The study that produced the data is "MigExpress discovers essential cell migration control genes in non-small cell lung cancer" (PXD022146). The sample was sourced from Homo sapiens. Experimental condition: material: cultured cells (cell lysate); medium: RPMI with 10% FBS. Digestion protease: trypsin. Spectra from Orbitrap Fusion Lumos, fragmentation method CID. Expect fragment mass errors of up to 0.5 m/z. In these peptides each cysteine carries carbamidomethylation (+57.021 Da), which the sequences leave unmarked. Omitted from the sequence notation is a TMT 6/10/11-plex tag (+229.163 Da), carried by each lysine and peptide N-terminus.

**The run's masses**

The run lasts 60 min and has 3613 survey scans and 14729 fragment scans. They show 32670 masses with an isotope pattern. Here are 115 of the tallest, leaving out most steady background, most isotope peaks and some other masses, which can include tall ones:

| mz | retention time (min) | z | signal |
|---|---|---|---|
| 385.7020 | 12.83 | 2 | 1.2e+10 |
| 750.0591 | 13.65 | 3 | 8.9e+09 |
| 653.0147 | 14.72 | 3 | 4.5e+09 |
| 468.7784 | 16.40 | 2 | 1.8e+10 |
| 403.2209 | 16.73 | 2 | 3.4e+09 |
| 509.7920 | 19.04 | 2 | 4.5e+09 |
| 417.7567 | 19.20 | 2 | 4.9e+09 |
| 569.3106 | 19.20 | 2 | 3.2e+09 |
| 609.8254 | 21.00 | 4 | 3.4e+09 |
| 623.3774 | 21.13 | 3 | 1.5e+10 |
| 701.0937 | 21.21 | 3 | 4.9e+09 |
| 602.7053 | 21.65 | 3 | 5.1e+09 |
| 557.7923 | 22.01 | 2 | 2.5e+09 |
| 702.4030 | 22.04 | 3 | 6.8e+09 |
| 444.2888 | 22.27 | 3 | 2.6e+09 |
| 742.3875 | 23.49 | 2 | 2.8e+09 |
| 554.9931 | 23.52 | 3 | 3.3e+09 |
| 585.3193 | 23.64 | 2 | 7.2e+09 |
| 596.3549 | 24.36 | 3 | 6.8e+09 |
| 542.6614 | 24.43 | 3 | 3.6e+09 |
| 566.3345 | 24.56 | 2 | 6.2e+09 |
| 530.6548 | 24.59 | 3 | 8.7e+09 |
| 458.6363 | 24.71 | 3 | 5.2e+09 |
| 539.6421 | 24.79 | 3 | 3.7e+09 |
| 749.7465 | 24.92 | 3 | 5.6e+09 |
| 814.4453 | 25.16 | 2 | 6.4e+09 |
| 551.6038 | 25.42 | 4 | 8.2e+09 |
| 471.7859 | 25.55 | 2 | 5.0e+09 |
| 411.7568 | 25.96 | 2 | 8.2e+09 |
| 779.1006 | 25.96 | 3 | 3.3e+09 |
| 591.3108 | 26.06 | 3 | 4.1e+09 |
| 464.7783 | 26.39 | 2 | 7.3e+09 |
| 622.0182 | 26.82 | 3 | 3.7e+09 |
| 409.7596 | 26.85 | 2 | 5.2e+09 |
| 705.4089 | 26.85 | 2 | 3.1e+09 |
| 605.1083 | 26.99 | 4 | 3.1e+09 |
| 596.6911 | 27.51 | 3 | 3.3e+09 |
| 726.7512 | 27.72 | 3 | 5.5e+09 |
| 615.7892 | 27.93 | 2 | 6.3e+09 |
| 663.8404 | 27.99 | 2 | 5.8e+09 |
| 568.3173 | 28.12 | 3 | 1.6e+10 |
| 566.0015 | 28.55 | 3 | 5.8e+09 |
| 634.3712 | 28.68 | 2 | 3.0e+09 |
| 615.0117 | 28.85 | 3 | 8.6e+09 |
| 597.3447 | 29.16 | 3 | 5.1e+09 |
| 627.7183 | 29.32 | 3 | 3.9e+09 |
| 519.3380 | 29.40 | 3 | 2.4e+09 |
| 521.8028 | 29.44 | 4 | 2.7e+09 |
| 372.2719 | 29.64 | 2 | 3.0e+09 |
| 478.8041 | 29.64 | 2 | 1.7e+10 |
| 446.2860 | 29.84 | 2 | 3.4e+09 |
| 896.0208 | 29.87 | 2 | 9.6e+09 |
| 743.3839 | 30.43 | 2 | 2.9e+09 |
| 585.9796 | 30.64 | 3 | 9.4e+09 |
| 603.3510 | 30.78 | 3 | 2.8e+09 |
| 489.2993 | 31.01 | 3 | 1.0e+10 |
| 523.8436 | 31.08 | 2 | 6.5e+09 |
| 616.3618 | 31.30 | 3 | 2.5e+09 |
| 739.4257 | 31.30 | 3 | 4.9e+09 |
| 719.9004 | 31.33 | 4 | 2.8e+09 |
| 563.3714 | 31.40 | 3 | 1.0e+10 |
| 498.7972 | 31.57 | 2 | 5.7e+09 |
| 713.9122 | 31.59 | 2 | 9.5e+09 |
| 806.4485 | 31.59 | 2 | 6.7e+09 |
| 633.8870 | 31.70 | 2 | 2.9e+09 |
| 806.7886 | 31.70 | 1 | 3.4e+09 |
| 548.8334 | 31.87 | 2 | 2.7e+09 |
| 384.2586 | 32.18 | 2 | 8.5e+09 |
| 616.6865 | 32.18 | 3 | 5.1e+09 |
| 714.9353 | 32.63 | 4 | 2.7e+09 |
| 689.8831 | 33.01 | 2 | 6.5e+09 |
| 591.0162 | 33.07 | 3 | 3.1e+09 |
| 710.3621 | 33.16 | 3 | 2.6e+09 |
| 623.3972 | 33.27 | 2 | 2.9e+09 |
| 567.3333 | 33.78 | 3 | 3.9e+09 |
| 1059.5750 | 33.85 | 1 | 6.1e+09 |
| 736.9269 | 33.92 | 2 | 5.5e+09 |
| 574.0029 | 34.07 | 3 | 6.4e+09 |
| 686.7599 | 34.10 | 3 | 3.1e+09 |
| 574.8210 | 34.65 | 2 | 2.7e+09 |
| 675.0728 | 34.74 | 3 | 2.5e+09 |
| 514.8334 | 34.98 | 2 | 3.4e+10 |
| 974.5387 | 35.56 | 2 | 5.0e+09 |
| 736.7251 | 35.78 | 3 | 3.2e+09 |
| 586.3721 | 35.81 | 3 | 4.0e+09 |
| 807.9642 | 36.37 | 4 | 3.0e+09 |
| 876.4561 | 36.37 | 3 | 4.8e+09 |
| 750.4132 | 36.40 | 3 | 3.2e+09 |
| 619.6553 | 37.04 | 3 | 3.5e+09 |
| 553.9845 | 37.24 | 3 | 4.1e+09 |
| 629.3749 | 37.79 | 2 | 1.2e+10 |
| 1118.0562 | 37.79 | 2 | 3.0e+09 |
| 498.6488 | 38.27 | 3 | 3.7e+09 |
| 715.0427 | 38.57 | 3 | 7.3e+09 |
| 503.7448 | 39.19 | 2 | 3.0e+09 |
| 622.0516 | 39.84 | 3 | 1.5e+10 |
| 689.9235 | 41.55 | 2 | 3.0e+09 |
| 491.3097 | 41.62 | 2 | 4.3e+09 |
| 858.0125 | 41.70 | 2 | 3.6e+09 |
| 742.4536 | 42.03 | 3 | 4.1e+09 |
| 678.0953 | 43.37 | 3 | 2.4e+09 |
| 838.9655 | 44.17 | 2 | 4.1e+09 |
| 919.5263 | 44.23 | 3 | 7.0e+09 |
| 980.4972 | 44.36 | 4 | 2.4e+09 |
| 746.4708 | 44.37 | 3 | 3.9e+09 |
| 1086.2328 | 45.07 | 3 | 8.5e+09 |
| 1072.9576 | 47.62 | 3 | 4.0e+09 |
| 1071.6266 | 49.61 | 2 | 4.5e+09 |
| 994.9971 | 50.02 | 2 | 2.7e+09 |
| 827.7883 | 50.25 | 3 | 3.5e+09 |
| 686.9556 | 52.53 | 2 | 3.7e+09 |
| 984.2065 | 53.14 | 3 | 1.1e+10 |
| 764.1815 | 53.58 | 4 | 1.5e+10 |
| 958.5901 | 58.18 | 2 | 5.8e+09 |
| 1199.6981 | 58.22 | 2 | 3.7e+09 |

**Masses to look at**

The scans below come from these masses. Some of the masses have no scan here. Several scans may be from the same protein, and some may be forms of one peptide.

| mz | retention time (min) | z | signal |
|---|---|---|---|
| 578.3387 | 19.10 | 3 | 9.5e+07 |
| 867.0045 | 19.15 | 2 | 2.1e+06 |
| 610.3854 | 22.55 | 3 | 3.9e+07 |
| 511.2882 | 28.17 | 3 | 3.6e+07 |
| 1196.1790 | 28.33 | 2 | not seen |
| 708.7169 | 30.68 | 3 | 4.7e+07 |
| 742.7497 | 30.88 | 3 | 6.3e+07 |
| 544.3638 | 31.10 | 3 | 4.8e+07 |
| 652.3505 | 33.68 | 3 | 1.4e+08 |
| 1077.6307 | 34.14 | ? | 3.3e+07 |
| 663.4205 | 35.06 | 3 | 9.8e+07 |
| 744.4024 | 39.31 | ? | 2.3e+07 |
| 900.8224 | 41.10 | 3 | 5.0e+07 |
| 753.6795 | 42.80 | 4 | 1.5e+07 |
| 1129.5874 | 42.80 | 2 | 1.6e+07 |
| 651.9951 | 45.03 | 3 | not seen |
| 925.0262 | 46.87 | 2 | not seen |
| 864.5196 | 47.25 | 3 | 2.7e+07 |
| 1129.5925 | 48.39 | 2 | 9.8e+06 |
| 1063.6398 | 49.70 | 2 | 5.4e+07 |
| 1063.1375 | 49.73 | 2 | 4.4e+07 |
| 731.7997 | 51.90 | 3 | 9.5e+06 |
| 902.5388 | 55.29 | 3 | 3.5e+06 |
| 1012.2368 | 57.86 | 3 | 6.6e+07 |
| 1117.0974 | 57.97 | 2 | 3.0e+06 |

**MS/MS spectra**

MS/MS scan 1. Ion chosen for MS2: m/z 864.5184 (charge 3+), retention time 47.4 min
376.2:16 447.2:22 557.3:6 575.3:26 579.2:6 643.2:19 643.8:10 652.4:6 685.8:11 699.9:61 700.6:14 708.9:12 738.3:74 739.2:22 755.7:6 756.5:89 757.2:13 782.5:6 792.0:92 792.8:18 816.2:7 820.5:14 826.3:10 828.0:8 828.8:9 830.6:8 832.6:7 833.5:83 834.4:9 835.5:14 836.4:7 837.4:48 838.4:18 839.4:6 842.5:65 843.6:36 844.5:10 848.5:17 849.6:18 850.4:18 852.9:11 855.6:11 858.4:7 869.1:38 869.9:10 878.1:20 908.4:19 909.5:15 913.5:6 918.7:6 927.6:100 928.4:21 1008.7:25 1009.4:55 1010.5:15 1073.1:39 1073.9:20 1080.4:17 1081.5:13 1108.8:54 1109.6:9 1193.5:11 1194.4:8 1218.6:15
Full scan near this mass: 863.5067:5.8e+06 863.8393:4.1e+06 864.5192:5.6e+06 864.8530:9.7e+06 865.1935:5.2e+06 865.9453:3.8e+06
Peptide call: QLKEAEQILATAVYQAK [99%]
Protein: Mediator of RNA polymerase II transcription subunit 4 (MED4, Q9NPJ6)
Peak assignments:
- 376.2: y1
- 447.2: y2
- 557.3: y3-H2O
- 575.3: y3
- 579.2: b6^2
- 643.2: b7^2
- 699.9: b8^2
- 708.9: y11-H2O^2
- 738.3: y4
- 739.2: y4 isotope
- 756.5: b9^2
- 782.5: y12^2
- 792.0: b10^2
- 833.5: b11-H2O^2
- 837.4: y5
- 838.4: y5 isotope
- 842.5: b11^2
- 858.4: precursor-H2O^3
- 869.1: b12-H2O^2
- 878.1: b12^2
- 908.4: y6
- 918.7: b13-H2O^2
- 927.6: b13^2
- 1009.4: y7
- 1010.5: y7 isotope
- 1073.1: b15^2
- 1080.4: y8
- 1081.5: y8 isotope
- 1108.8: b16^2
- 1193.5: y9
- 1194.4: y9 isotope

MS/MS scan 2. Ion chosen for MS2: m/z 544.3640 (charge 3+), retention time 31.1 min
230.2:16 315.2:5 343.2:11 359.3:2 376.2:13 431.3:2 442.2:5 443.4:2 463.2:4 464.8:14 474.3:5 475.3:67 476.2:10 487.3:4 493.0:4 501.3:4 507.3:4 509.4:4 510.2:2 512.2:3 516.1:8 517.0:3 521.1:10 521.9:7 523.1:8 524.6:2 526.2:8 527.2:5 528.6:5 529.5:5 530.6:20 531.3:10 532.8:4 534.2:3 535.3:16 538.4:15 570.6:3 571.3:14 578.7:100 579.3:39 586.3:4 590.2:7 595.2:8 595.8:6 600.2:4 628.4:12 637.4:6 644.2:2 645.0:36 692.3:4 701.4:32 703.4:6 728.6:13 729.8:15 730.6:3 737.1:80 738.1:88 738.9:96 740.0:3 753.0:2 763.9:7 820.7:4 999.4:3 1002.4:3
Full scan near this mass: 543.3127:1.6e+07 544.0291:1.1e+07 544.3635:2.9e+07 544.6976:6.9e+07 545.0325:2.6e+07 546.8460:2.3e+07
Peptide call: LVEKLDVK [99%]
Protein: Fermitin family homolog 2 (FERMT2, Q96AC1)
Peak assignments:
- 315.2: a1
- 343.2: b1
- 376.2: y1
- 442.2: b2
- 464.8: b4^2
- 475.3: y2
- 476.2: y2 isotope
- 521.1: b5^2
- 530.6: y5^2
- 538.4: precursor-H2O^3
- 571.3: b3
- 578.7: b6^2
- 590.2: y3
- 628.4: b7^2
- 645.0: y7^2
- 703.4: y4

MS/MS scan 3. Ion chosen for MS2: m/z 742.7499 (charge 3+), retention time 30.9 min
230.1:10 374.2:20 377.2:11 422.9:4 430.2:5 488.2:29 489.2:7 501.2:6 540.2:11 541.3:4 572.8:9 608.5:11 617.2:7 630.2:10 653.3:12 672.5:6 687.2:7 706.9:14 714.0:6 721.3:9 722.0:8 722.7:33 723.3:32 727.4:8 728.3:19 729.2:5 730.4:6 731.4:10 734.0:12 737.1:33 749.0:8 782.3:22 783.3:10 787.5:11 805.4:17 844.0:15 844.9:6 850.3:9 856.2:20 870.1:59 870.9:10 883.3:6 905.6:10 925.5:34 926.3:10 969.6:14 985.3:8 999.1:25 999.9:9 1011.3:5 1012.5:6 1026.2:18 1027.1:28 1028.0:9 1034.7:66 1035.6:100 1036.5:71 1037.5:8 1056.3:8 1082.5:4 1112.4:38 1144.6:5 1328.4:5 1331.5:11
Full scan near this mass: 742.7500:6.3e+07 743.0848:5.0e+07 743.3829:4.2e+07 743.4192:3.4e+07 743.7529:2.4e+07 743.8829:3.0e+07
Peptide call: FYLETQAGKLEAQNR [99%]
Protein: Citron Rho-interacting kinase (CIT, O14578)
Peak assignments:
- 377.2: b1
- 488.2: y4
- 489.2: y4 isotope
- 540.2: b2
- 541.3: b2 isotope
- 572.8: y8^2
- 608.5: y9^2
- 617.2: y5
- 653.3: b3
- 672.5: y10^2
- 722.7: y11^2
- 730.4: y6
- 749.0: b9^2
- 782.3: b4
- 783.3: b4 isotope
- 787.5: y12^2
- 805.4: b10^2
- 844.0: y13^2
- 870.1: b11^2
- 883.3: b5
- 905.6: b12^2
- 925.5: y14^2
- 969.6: b13^2
- 1011.3: b6
- 1082.5: b7
- 1144.6: y8

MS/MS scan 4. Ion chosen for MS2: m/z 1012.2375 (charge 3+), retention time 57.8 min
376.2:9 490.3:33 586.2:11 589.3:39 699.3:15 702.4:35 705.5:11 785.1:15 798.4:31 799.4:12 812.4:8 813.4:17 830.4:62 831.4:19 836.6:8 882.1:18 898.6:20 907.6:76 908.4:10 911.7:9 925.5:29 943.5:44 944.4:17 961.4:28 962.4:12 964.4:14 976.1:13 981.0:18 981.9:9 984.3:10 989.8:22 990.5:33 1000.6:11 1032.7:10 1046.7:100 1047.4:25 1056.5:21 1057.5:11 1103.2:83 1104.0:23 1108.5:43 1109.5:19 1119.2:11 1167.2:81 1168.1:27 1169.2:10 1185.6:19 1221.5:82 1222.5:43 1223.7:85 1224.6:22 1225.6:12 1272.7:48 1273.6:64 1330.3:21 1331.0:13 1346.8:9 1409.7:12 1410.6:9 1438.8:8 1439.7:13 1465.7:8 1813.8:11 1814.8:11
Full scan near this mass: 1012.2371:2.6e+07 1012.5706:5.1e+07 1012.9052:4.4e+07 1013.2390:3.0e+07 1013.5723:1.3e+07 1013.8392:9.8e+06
Peptide call: INEIVYFLPFCHSELIQLVNK [99%]
Protein: Mitochondrial disaggregase (CLPB, Q9H078)
Peak assignments:
- 376.2: y1
- 490.3: y2
- 586.2: b3
- 589.3: y3
- 699.3: b4
- 702.4: y4
- 705.5: y10^2
- 785.1: y11^2
- 798.4: b5
- 799.4: b5 isotope
- 812.4: y5-H2O
- 813.4: b11^2 or y5-NH3
- 830.4: y5
- 831.4: y5 isotope
- 882.1: b12^2
- 907.6: y13^2
- 925.5: b13^2 or y6-H2O
- 943.5: y6
- 961.4: b6
- 962.4: b6 isotope
- 964.4: y14^2
- 981.0: b14-H2O^2
- 989.8: b14^2
- 1046.7: b15^2
- 1056.5: y7
- 1057.5: y7 isotope
- 1103.2: b16^2
- 1108.5: b7
- 1109.5: b7 isotope
- 1119.2: y16^2
- 1167.2: b17^2
- 1185.6: y8
- 1221.5: b8
- 1222.5: b8 isotope
- 1223.7: b18^2
- 1272.7: y9
- 1273.6: b19^2
- 1330.3: b20^2
- 1346.8: y20^2
- 1409.7: y10
- 1410.6: y10 isotope
- 1465.7: b10
- 1813.8: y13
- 1814.8: y13 isotope

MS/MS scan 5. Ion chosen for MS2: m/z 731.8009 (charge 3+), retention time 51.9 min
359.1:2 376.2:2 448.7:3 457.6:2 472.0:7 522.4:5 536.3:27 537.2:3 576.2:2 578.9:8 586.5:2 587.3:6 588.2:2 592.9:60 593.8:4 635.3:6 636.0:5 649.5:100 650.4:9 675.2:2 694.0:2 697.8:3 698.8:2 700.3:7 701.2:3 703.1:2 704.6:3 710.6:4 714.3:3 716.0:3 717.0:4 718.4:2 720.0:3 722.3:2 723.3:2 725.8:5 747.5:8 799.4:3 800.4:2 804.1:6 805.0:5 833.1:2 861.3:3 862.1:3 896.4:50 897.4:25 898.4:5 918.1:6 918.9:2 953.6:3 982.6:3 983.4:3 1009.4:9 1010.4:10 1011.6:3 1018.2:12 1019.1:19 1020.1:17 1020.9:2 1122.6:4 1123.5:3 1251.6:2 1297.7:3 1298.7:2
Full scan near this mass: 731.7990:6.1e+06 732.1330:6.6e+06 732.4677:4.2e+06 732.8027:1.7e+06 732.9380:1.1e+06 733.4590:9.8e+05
Peptide call: ELLKELLPVIGQNLR [99%]
Protein: Protein HIRA (HIRA, P54198)
Peak assignments:
- 359.1: b1
- 448.7: y8^2
- 536.3: b5^2
- 587.3: y5
- 588.2: y5 isotope
- 592.9: b6^2
- 649.5: b7^2
- 697.8: b8^2
- 700.3: y6
- 701.2: y6 isotope
- 747.5: b9^2
- 799.4: y7
- 800.4: y7 isotope
- 804.1: b10^2
- 896.4: y8 or b12^2
- 918.1: y14^2
- 953.6: b13^2
- 1009.4: y9
- 1010.4: b14^2
- 1122.6: y10
- 1123.5: y10 isotope
- 1251.6: y11
- 1297.7: b7
- 1298.7: b7 isotope

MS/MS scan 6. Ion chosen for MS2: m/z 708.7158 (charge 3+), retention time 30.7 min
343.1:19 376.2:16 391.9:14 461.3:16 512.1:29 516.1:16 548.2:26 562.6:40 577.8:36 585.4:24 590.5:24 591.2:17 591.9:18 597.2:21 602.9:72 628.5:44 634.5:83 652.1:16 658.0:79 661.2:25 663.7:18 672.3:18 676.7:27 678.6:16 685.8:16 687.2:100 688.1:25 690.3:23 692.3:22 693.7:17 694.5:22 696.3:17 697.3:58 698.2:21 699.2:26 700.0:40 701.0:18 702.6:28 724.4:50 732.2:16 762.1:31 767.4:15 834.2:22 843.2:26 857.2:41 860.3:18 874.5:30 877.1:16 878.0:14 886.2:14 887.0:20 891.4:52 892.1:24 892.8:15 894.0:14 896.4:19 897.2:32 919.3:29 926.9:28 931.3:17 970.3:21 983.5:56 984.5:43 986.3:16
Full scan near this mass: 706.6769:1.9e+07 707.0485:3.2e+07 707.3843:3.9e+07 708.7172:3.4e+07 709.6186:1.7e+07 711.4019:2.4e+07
Peptide call: IRPGELQMLCPQEAPR [95%]
Protein: Epidermal growth factor receptor kinase substrate 8-like protein 3 (EPS8L3, Q8TE67)
Peak assignments:
- 343.1: y3 or b1
- 391.9: b5^2
- 577.8: b8^2
- 634.5: b9^2
- 697.3: y6
- 698.2: y6 isotope
- 857.2: y7
- 891.4: y15^2 or b13^2
- 926.9: b14^2

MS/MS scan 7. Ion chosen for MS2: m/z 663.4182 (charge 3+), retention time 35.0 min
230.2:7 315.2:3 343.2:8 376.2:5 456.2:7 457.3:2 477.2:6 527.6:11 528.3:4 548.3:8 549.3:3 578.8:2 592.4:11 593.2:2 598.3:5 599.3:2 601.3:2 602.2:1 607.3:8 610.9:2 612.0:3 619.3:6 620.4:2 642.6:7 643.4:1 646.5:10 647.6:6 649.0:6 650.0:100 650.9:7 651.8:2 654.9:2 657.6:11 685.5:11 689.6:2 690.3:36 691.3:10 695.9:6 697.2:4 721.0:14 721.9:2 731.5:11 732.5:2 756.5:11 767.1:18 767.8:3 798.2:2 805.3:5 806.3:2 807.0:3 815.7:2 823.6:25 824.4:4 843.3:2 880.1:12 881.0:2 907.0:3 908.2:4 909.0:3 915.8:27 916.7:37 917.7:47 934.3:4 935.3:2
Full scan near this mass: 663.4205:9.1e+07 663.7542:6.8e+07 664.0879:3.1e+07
Peptide call: LLAAVKEDAAATK [99%]
Protein: Kinectin (KTN1, Q86UP2)
Peak assignments:
- 315.2: a1
- 343.2: b1
- 376.2: y1
- 456.2: b2
- 457.3: b2 isotope
- 477.2: y2
- 548.3: y3
- 549.3: y3 isotope
- 592.4: b7^2
- 598.3: b4
- 599.3: b4 isotope
- 619.3: y4
- 620.4: y4 isotope
- 646.5: y8^2
- 650.0: b8^2
- 657.6: precursor-H2O^3
- 685.5: b9^2
- 690.3: y5
- 691.3: y5 isotope
- 695.9: y9^2
- 721.0: b10^2
- 731.5: y10^2
- 756.5: b11^2
- 767.1: y11^2
- 805.3: y6
- 806.3: y6 isotope
- 807.0: b12^2
- 823.6: y12^2

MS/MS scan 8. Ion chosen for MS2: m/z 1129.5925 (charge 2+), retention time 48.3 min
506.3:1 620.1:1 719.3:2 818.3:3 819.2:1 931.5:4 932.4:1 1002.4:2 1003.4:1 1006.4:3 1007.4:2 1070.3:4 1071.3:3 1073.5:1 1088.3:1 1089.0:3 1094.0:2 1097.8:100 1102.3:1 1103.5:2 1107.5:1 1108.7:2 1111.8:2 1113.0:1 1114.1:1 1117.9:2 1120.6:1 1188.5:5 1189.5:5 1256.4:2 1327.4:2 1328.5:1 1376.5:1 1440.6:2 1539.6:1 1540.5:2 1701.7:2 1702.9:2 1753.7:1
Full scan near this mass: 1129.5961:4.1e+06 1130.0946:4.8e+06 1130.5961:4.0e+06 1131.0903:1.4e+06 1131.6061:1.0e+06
Peptide call: FEGGVVIAADM[Oxidation]LGSYGSLAR [90%]
Protein: Proteasome subunit beta type-4 (PSMB4, P28070)
Peak assignments:
- 719.3: b5
- 818.3: b6
- 819.2: b6 isotope
- 931.5: b7
- 932.4: b7 isotope
- 1002.4: b8
- 1003.4: b8 isotope
- 1070.3: y10
- 1071.3: y10 isotope
- 1073.5: b9
- 1188.5: b10
- 1189.5: b10 isotope

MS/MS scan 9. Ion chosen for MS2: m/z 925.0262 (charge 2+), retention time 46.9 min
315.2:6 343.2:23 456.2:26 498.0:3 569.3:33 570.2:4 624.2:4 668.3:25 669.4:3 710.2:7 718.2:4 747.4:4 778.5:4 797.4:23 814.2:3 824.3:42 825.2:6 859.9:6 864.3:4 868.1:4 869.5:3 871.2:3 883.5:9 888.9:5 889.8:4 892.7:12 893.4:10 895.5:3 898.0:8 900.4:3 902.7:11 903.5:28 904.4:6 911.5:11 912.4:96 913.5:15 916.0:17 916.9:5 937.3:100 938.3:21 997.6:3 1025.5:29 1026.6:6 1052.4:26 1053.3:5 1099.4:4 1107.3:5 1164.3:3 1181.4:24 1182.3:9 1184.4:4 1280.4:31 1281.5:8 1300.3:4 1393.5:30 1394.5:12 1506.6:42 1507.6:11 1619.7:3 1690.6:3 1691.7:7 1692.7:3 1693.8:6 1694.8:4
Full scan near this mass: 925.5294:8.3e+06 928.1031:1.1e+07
Peptide call: IILVEDLPNQFYR [99%]
Protein: Cell cycle checkpoint protein RAD17 (RAD17, O75943)
Peak assignments:
- 315.2: a1
- 343.2: b1
- 456.2: b2
- 569.3: b3
- 570.2: b3 isotope
- 668.3: b4
- 669.4: b4 isotope
- 710.2: y5-NH3
- 797.4: b5
- 824.3: y6
- 825.2: y6 isotope
- 912.4: b6
- 913.5: b6 isotope
- 916.0: precursor-H2O^2
- 937.3: y7
- 938.3: y7 isotope
- 997.6: a7
- 1025.5: b7
- 1026.6: b7 isotope
- 1052.4: y8
- 1053.3: y8 isotope
- 1164.3: y9-NH3
- 1181.4: y9
- 1182.3: y9 isotope
- 1280.4: y10
- 1281.5: y10 isotope
- 1393.5: y11
- 1394.5: y11 isotope
- 1506.6: y12
- 1507.6: y12 isotope

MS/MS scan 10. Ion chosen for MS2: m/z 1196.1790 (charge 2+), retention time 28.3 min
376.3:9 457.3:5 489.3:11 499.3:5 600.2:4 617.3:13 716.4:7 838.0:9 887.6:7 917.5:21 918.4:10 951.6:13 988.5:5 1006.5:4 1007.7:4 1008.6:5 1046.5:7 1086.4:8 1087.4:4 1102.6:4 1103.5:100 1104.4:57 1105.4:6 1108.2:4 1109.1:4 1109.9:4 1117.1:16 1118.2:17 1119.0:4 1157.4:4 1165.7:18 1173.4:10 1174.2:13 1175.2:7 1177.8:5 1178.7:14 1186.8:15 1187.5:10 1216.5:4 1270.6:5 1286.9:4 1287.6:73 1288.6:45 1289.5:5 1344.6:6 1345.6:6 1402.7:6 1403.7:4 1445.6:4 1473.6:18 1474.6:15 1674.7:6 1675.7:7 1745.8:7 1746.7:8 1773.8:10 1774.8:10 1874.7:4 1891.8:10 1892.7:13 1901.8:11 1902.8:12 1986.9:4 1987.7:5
Peptide call: LRPQTYDLQESNVQLK at M+1 [99%]
Protein: Septin-8 (SEPTIN8, Q92599)
Peak assignments:
- 376.3: y1
- 489.3: y2
- 499.3: b2
- 600.2: y3-NH3
- 617.3: y3
- 716.4: y4
- 838.0: b12^2
- 917.5: y6
- 918.4: y6 isotope
- 951.6: b14^2
- 988.5: b6
- 1046.5: y7
- 1086.4: b7-NH3
- 1087.4: b7-NH3 isotope
- 1103.5: b7
- 1104.4: b7 isotope
- 1157.4: y8-NH3
- 1186.8: precursor-H2O^2
- 1187.5: precursor-NH3^2
- 1216.5: b8
- 1270.6: y9-NH3
- 1287.6: y9
- 1288.6: y9 isotope
- 1344.6: b9
- 1345.6: b9 isotope
- 1402.7: y10
- 1403.7: y10 isotope
- 1445.6: a10
- 1473.6: b10
- 1474.6: b10 isotope
- 1674.7: b12
- 1675.7: b12 isotope
- 1745.8: a13
- 1773.8: b13
- 1774.8: b13 isotope
- 1891.8: y14
- 1892.7: y14 isotope
- 1901.8: b14
- 1902.8: b14 isotope
- 1986.9: a15

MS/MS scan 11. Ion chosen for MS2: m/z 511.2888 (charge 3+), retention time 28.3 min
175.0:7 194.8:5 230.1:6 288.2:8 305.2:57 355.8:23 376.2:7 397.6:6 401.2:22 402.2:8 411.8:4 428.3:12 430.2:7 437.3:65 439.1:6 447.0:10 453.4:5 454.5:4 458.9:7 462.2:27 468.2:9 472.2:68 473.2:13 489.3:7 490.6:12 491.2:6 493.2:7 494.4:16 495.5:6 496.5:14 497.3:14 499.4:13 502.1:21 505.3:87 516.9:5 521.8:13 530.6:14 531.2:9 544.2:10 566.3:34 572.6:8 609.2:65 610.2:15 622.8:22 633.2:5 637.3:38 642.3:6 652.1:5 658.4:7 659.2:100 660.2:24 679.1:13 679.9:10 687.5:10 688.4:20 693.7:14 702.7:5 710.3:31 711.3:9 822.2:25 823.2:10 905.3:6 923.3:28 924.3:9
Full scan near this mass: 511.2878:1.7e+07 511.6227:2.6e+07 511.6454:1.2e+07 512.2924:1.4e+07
Peptide call: TVNDYTHALLR [99%]
Protein: Hematopoietically-expressed homeobox protein HHEX (HHEX, Q03014)
Peak assignments:
- 175.0: y1
- 288.2: y2
- 305.2: y5^2
- 355.8: y6^2
- 401.2: y3
- 411.8: b5^2
- 428.3: y7-H2O^2
- 430.2: b2
- 437.3: y7^2
- 462.2: b6^2
- 472.2: y4
- 473.2: y4 isotope
- 505.3: precursor-H2O^3
- 521.8: b7-H2O^2
- 530.6: b7^2
- 544.2: b3
- 566.3: b8^2
- 609.2: y5
- 610.2: y5 isotope
- 622.8: b9^2
- 642.3: b4-NH3
- 659.2: b4
- 660.2: b4 isotope
- 679.1: b10^2
- 710.3: y6
- 711.3: y6 isotope
- 822.2: b5
- 823.2: b5 isotope
- 905.3: b6-H2O
- 923.3: b6
- 924.3: b6 isotope

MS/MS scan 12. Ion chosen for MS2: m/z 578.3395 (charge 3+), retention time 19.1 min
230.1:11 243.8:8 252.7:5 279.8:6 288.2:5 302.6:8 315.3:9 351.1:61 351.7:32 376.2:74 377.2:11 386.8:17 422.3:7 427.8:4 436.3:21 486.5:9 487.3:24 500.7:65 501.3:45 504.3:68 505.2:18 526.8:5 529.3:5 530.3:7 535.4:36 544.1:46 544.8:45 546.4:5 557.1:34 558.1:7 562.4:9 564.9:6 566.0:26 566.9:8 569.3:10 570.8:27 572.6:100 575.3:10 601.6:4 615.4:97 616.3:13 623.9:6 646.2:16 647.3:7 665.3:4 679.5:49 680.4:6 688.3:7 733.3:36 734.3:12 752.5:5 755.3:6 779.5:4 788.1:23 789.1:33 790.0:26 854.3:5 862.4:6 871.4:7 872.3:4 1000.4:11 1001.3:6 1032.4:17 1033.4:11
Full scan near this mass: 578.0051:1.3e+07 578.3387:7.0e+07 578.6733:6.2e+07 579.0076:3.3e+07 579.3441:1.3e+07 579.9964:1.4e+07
Peptide call: LRSDAVESAAQK [99%]
Protein: Probable RNA polymerase II nuclear localization protein SLC7A6OS (SLC7A6OS, Q96CW6)
Peak assignments:
- 252.7: y2^2
- 288.2: y3^2
- 351.1: b4^2
- 376.2: y1
- 377.2: y1 isotope
- 386.8: b5^2
- 436.3: b6^2
- 487.3: y2-NH3
- 500.7: b7^2
- 504.3: y2
- 505.2: y2 isotope
- 544.1: b8^2
- 569.3: b3-NH3
- 570.8: b9-H2O^2
- 572.6: precursor-H2O^3
- 575.3: y3
- 615.4: b10^2
- 646.2: y4
- 647.3: y4 isotope
- 679.5: b11^2
- 733.3: y5
- 734.3: y5 isotope
- 755.3: b5-NH3
- 854.3: b6-NH3
- 862.4: y6
- 871.4: b6
- 872.3: b6 isotope
- 1000.4: b7
- 1001.3: b7 isotope
- 1032.4: y8
- 1033.4: y8 isotope

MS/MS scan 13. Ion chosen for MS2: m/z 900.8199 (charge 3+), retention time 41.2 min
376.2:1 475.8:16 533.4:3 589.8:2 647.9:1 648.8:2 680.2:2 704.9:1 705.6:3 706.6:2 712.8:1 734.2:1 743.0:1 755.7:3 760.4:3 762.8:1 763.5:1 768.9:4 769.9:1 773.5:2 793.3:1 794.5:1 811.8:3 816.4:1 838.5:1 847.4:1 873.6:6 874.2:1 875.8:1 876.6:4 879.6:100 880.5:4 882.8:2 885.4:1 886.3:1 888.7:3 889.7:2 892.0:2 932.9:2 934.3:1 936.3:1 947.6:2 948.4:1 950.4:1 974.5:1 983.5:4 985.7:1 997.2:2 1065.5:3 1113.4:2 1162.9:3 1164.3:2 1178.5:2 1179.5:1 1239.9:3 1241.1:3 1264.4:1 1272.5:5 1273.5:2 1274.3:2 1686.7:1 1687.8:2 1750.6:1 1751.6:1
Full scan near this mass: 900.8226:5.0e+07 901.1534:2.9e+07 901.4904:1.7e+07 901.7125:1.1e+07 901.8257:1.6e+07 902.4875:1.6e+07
Peptide call: MVTM[Oxidation]VEIDQMVIDGCKK [90%]; alternatively M[Oxidation]VTMVEIDQMVIDGCKK [10%]
Protein: Spermine synthase (SMS, P52788)
Peak assignments (top candidate):
- 475.8: y4^2
- 768.9: y9^2
- 997.2: y13^2
- 1065.5: y5
- 1162.9: b16^2
- 1164.3: b8

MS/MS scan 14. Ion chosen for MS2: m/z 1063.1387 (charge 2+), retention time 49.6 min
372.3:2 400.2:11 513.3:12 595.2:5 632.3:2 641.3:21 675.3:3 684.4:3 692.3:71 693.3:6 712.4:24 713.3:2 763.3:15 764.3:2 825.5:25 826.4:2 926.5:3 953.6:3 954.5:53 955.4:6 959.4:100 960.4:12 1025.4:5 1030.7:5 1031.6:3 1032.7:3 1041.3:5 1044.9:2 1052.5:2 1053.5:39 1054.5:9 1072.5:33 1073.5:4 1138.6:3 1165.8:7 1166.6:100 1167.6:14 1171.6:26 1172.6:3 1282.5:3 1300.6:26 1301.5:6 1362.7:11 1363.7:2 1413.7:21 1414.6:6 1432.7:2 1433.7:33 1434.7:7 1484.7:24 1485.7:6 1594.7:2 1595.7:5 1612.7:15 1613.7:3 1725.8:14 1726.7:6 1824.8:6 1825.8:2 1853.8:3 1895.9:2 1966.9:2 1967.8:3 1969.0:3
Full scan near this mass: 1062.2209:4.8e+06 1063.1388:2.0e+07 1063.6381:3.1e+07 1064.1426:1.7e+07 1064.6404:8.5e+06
Peptide call: AVLQALEVLPVAPPPEPR [99%]
Protein: ATPase family AAA domain-containing protein 2 (ATAD2, Q6PL18)
Peak assignments:
- 372.3: a2
- 400.2: b2
- 513.3: b3
- 595.2: y5
- 641.3: b4
- 675.3: y6-NH3
- 684.4: a5
- 692.3: y6
- 693.3: y6 isotope
- 712.4: b5
- 713.3: b5 isotope
- 763.3: y7
- 764.3: y7 isotope
- 825.5: b6
- 826.4: b6 isotope
- 926.5: a7
- 954.5: b7
- 955.4: b7 isotope
- 959.4: y9
- 960.4: y9 isotope
- 1025.4: a8
- 1053.5: b8
- 1054.5: b8 isotope
- 1072.5: y10
- 1073.5: y10 isotope
- 1138.6: a9
- 1166.6: b9
- 1167.6: b9 isotope
- 1171.6: y11
- 1172.6: y11 isotope
- 1282.5: y12-H2O
- 1300.6: y12
- 1301.5: y12 isotope
- 1362.7: b11
- 1363.7: b11 isotope
- 1413.7: y13
- 1414.6: y13 isotope
- 1433.7: b12
- 1434.7: b12 isotope
- 1484.7: y14
- 1485.7: y14 isotope
- 1594.7: y15-H2O
- 1595.7: y15-NH3
- 1612.7: y15
- 1613.7: y15 isotope
- 1725.8: y16
- 1726.7: y16 isotope
- 1824.8: y17
- 1825.8: y17 isotope
- 1853.8: b16

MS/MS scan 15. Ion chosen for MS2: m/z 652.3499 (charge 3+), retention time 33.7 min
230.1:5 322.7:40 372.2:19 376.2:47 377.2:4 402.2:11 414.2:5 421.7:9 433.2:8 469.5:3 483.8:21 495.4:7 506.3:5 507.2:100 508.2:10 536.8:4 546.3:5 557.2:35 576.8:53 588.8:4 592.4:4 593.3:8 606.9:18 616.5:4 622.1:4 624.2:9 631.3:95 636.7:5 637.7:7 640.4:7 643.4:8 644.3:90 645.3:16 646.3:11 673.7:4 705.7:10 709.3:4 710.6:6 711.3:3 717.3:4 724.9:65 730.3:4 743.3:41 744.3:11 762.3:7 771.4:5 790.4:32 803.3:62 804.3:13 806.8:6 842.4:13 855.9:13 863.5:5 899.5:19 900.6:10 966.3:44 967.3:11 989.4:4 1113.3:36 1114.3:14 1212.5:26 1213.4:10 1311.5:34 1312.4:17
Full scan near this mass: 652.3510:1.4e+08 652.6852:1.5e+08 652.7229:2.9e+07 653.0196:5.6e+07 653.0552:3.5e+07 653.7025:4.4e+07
Peptide call: IACNDYFVVHMK [99%]
Protein: Protein S100-A10 (S100A10, P60903)
Peak assignments:
- 322.7: y3^2
- 372.2: y4^2
- 376.2: y1
- 377.2: y1 isotope
- 402.2: b5^2
- 414.2: b2
- 421.7: y5^2
- 483.8: b6^2
- 495.4: y6^2
- 507.2: y2
- 508.2: y2 isotope
- 546.3: a3
- 557.2: b7^2
- 576.8: y7^2
- 606.9: b8^2
- 644.3: y3
- 645.3: y3 isotope
- 724.9: b10^2
- 743.3: y4
- 744.3: y4 isotope
- 762.3: y10-H2O^2
- 771.4: y10^2
- 790.4: b11^2
- 803.3: b5
- 804.3: b5 isotope
- 806.8: y11^2
- 842.4: y5
- 966.3: b6
- 967.3: b6 isotope
- 989.4: y6
- 1113.3: b7
- 1114.3: b7 isotope
- 1212.5: b8
- 1213.4: b8 isotope
- 1311.5: b9
- 1312.4: b9 isotope

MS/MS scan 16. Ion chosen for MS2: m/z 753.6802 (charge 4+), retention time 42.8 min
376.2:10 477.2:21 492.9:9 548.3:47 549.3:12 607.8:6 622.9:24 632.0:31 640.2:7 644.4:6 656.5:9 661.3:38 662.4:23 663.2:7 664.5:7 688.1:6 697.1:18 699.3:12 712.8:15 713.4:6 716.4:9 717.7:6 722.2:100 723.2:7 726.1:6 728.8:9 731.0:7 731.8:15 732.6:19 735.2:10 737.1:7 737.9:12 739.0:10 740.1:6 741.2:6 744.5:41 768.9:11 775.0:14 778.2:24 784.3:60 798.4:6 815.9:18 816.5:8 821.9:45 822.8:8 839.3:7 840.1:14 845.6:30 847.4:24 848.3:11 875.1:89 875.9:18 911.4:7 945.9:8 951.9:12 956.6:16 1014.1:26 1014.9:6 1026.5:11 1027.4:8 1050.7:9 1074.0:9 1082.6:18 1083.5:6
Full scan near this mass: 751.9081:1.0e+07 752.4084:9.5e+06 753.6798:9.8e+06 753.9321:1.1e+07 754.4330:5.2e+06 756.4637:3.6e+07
Peptide call: VSGLLVLDYSKDYN[Deamidated]HWLATK at M+1 [90%]
Protein: Carbamoyl-phosphate synthase [ammonia], mitochondrial (CPS1, P31327)
Peak assignments:
- 376.2: y1
- 477.2: y2
- 492.9: y6^2
- 548.3: y3
- 549.3: y3 isotope
- 632.0: y8^2
- 644.4: y4-NH3
- 661.3: y4
- 699.3: b5
- 722.2: b15^3
- 784.3: b16^3
- 798.4: b6
- 821.9: b17^3
- 845.6: b18^3
- 847.4: y5
- 848.3: y5 isotope
- 875.1: b12^2
- 956.6: b13^2
- 1014.1: b14^2
- 1026.5: b8
- 1027.4: b8 isotope
- 1050.7: y13^2

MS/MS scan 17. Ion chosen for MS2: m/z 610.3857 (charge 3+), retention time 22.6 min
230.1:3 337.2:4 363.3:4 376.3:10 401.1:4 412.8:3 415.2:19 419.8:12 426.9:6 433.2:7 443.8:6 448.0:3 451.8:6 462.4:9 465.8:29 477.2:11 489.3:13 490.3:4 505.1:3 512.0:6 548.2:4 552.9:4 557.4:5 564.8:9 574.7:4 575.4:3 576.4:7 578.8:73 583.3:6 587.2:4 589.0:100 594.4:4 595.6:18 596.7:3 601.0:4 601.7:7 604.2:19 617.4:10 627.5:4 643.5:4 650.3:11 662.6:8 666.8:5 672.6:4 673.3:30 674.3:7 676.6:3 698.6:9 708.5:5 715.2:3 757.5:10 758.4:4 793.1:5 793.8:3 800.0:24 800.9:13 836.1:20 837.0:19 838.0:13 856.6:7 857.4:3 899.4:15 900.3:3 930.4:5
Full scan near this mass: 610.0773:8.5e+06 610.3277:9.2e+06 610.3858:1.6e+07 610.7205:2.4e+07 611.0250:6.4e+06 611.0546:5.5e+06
Peptide call: LKETPEPVTK [99%]
Protein: Uncharacterized protein C3orf38 (C3orf38, Q5JPI3)
Peak assignments:
- 376.3: y1
- 415.2: b3^2
- 465.8: b4^2
- 477.2: y2
- 576.4: y3
- 578.8: b6^2
- 627.5: b7^2
- 673.3: y4
- 674.3: y4 isotope
- 899.4: y6
- 900.3: y6 isotope
- 930.4: b4

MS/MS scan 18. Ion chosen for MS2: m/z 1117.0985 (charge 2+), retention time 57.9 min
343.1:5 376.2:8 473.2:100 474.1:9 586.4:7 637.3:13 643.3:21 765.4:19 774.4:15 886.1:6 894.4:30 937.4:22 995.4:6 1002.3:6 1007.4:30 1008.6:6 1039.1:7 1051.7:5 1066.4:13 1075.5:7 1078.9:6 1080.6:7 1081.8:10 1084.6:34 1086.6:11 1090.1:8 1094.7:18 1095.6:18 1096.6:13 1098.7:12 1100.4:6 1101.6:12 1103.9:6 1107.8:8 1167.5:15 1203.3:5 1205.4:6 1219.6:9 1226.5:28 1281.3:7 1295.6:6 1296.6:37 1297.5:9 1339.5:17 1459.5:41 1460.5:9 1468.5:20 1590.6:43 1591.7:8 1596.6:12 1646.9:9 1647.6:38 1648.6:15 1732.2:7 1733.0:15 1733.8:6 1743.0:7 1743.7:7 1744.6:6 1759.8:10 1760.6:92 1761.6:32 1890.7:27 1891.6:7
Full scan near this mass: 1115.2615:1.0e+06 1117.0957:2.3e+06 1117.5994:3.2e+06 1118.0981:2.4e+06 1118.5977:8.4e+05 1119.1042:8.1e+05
Peptide call: IFFQELCEYMGLPK [99%]
Protein: Pre-mRNA-splicing factor CWC22 homolog (CWC22, Q9HCG8)
Peak assignments:
- 343.1: b1
- 376.2: y1
- 473.2: y2
- 474.1: y2 isotope
- 586.4: y3
- 637.3: b3
- 643.3: y4
- 765.4: b4
- 774.4: y5
- 894.4: b5
- 937.4: y6
- 1007.4: b6
- 1008.6: b6 isotope
- 1066.4: y7
- 1107.8: precursor-H2O^2
- 1167.5: b7
- 1226.5: y8
- 1296.6: b8
- 1297.5: b8 isotope
- 1339.5: y9
- 1459.5: b9
- 1460.5: b9 isotope
- 1468.5: y10
- 1590.6: b10
- 1591.7: b10 isotope
- 1596.6: y11
- 1647.6: b11
- 1648.6: b11 isotope
- 1760.6: b12
- 1761.6: b12 isotope
- 1890.7: y13
- 1891.6: y13 isotope

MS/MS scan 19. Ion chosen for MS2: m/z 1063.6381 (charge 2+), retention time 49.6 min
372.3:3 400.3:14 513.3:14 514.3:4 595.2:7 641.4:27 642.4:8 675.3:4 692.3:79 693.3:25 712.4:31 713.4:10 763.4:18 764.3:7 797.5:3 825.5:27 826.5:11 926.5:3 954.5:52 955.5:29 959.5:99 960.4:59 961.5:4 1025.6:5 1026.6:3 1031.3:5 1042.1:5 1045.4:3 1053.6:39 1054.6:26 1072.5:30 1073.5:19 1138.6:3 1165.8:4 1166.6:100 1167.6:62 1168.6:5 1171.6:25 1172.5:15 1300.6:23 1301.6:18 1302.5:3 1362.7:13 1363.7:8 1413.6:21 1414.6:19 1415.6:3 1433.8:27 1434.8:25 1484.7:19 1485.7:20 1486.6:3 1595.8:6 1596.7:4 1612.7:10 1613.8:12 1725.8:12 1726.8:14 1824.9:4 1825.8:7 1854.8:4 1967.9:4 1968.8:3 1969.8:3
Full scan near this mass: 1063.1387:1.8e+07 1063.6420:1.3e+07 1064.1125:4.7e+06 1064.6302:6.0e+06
Peptide call: AVLQALEVLPVAPPPEPR at M+1 [99%]
Protein: ATPase family AAA domain-containing protein 2 (ATAD2, Q6PL18)
Peak assignments:
- 372.3: a2
- 400.3: b2
- 513.3: b3
- 514.3: b3 isotope
- 595.2: y5
- 641.4: b4
- 642.4: b4 isotope
- 675.3: y6-NH3
- 692.3: y6
- 693.3: y6 isotope
- 712.4: b5
- 713.4: b5 isotope
- 763.4: y7
- 764.3: y7 isotope
- 797.5: a6
- 825.5: b6
- 826.5: b6 isotope
- 926.5: a7
- 954.5: b7
- 955.5: b7 isotope
- 959.5: y9
- 960.4: y9 isotope
- 1025.6: a8
- 1053.6: b8
- 1054.6: b8 isotope
- 1072.5: y10
- 1073.5: y10 isotope
- 1138.6: a9
- 1166.6: b9
- 1167.6: b9 isotope
- 1171.6: y11
- 1172.5: y11 isotope
- 1300.6: y12
- 1301.6: y12 isotope
- 1362.7: b11
- 1363.7: b11 isotope
- 1413.6: y13
- 1414.6: y13 isotope
- 1433.8: b12
- 1434.8: b12 isotope
- 1484.7: y14
- 1485.7: y14 isotope
- 1595.8: y15-NH3
- 1596.7: y15-NH3 isotope
- 1612.7: y15
- 1613.8: y15 isotope
- 1725.8: y16
- 1726.8: y16 isotope
- 1824.9: y17

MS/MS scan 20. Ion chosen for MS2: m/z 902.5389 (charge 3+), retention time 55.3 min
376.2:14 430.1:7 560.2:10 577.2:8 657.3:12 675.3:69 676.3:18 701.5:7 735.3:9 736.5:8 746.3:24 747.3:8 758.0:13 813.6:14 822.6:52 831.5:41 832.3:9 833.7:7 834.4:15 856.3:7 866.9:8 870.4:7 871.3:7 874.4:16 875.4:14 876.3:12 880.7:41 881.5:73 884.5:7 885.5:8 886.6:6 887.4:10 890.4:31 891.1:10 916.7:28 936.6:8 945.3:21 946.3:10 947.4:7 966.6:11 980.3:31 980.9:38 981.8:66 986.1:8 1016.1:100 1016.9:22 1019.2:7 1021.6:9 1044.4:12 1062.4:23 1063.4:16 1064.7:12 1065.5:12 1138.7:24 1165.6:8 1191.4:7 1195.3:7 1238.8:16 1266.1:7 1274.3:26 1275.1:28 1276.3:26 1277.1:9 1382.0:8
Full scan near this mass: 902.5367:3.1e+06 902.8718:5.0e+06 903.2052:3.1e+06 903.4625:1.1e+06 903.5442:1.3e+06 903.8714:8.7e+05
Peptide call: SIFSAVLDELKVAQAPW[Oxidation]K [85%]
Protein: Carbamoyl-phosphate synthase [ammonia], mitochondrial (CPS1, P31327)
Peak assignments:
- 376.2: y1
- 430.1: b2
- 577.2: b3
- 657.3: y3-H2O
- 675.3: y3
- 676.3: y3 isotope
- 701.5: y8^2
- 735.3: b5
- 746.3: y4
- 747.3: y4 isotope
- 758.0: y9^2
- 813.6: y10-H2O^2
- 822.6: y10^2
- 831.5: b11^2
- 834.4: b6
- 874.4: y5
- 881.5: b12^2
- 916.7: b13^2
- 936.6: y12^2
- 945.3: y6
- 946.3: y6 isotope
- 980.9: b14^2
- 986.1: y13^2
- 1016.1: b15^2
- 1021.6: y14^2
- 1044.4: y7
- 1062.4: b8
- 1063.4: b8 isotope
- 1064.7: b16^2
- 1065.5: y15^2
- 1138.7: y16^2
- 1165.6: b17^2
- 1191.4: b9
- 1195.3: y17^2

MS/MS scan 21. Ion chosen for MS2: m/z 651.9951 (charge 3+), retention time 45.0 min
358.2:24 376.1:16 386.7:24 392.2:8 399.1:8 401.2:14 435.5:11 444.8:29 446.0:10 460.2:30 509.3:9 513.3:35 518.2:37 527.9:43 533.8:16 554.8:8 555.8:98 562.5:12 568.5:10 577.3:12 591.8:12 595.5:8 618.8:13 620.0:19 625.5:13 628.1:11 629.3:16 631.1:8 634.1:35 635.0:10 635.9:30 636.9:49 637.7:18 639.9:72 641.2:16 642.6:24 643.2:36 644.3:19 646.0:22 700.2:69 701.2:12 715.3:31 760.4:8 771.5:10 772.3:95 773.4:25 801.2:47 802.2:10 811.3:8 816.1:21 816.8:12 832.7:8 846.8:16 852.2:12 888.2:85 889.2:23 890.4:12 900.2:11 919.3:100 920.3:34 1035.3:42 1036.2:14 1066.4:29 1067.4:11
Peptide call: unassigned

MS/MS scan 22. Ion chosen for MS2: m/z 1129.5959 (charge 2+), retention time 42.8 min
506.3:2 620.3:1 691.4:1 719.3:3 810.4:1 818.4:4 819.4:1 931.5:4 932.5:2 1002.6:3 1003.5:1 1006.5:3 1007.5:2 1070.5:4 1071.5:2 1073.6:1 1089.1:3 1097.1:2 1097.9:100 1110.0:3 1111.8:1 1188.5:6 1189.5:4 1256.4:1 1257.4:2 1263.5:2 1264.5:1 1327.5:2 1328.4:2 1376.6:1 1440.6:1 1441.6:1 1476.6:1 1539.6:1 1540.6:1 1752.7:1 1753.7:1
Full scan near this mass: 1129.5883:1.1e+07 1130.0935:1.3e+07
The same precursor as scan 8, but 5 min earlier. The peaks in common include scan 8's b5, b6, b7, b8, b9, b10 and y10.
Peptide call: FEGGVVIAADM[Oxidation]LGSYGSLAR [90%]
Protein: Proteasome subunit beta type-4 (PSMB4, P28070)
Peak assignments:
- 506.3: b2
- 620.3: b4
- 719.3: b5
- 810.4: y8
- 818.4: b6
- 819.4: b6 isotope
- 931.5: b7
- 932.5: b7 isotope
- 1002.6: b8
- 1003.5: b8 isotope
- 1070.5: y10
- 1071.5: y10 isotope
- 1073.6: b9
- 1188.5: b10
- 1189.5: b10 isotope
- 1327.5: y13
- 1328.4: y13 isotope

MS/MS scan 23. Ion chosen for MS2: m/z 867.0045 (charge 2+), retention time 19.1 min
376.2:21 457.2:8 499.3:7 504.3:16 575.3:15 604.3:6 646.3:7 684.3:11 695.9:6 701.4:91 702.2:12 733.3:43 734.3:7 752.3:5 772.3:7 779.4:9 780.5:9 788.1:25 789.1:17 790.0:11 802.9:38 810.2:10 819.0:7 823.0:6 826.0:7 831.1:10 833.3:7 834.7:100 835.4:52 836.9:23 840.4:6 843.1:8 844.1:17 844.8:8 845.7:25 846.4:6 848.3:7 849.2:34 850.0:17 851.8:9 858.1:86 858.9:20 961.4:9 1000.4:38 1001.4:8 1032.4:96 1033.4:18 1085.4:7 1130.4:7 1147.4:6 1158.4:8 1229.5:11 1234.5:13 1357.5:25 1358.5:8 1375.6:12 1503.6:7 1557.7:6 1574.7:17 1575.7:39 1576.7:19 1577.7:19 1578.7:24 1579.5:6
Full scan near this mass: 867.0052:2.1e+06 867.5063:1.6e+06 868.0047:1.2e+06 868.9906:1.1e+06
The same neutral mass as scan 12, in a different charge state and at about the same time. Shared peaks include that scan's b7, y1, y2, y3, y4, y5 and y8.
Peptide call: LRSDAVESAAQK [99%]
Protein: Probable RNA polymerase II nuclear localization protein SLC7A6OS (SLC7A6OS, Q96CW6)
Peak assignments:
- 376.2: y1
- 499.3: b2
- 504.3: y2
- 575.3: y3
- 646.3: y4
- 684.3: b4-NH3
- 695.9: y11^2
- 701.4: b4
- 702.2: b4 isotope
- 733.3: y5
- 734.3: y5 isotope
- 772.3: b5
- 858.1: precursor-H2O^2
- 858.9: precursor-NH3^2
- 961.4: y7
- 1000.4: b7
- 1001.4: b7 isotope
- 1032.4: y8
- 1033.4: y8 isotope
- 1147.4: y9
- 1158.4: b9
- 1229.5: b10
- 1234.5: y10
- 1357.5: b11
- 1358.5: b11 isotope

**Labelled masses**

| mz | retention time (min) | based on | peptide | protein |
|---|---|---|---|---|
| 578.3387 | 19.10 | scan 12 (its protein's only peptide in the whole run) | LRSDAVESAAQK | SLC7A6OS (rests on one peptide) |
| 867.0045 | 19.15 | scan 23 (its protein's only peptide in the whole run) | LRSDAVESAAQK | SLC7A6OS (rests on one peptide) |
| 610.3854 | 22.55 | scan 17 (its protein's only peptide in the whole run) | LKETPEPVTK | C3orf38 (rests on one peptide) |
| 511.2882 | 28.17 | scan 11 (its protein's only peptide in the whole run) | TVNDYTHALLR | HHEX (rests on one peptide) |
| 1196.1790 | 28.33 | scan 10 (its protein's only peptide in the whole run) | LRPQTYDLQESNVQLK at M+1 | SEPTIN8 (rests on one peptide) |
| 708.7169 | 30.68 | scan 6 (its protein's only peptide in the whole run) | IRPGELQMLCPQEAPR | EPS8L3 (rests on one peptide) |
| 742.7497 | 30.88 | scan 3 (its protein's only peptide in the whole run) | FYLETQAGKLEAQNR | CIT (rests on one peptide) |
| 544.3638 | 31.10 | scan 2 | LVEKLDVK | FERMT2 |
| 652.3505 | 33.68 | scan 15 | IACNDYFVVHMK | S100A10 |
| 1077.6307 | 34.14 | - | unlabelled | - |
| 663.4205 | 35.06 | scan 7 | LLAAVKEDAAATK | KTN1 |
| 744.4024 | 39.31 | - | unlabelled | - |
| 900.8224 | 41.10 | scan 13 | MVTM[Oxidation]VEIDQMVIDGCKK (site uncertain) | SMS |
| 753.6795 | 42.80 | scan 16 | VSGLLVLDYSKDYN[Deamidated]HWLATK at M+1 | CPS1 |
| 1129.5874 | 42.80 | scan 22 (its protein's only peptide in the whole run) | FEGGVVIAADM[Oxidation]LGSYGSLAR | PSMB4 (rests on one peptide) |
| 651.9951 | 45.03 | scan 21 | unlabelled | - |
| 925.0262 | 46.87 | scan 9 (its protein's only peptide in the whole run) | IILVEDLPNQFYR | RAD17 (rests on one peptide) |
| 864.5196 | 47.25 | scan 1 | QLKEAEQILATAVYQAK | MED4 |
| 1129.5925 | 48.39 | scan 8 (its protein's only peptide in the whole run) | FEGGVVIAADM[Oxidation]LGSYGSLAR | PSMB4 (rests on one peptide) |
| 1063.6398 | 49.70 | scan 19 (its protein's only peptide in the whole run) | AVLQALEVLPVAPPPEPR at M+1 | ATAD2 (rests on one peptide) |
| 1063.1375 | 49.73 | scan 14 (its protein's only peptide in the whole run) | AVLQALEVLPVAPPPEPR | ATAD2 (rests on one peptide) |
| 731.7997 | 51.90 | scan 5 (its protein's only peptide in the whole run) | ELLKELLPVIGQNLR | HIRA (rests on one peptide) |
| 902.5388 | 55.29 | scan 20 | SIFSAVLDELKVAQAPW[Oxidation]K | CPS1 |
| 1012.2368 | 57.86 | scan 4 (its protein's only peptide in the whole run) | INEIVYFLPFCHSELIQLVNK | CLPB (rests on one peptide) |
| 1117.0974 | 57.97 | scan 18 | IFFQELCEYMGLPK | CWC22 |

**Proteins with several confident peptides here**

- Scans 16 and 20: 2 peptides of Carbamoyl-phosphate synthase [ammonia], mitochondrial (CPS1, P31327). These scans cover residues 128-147 and 1090-1107 of its 1500 residues.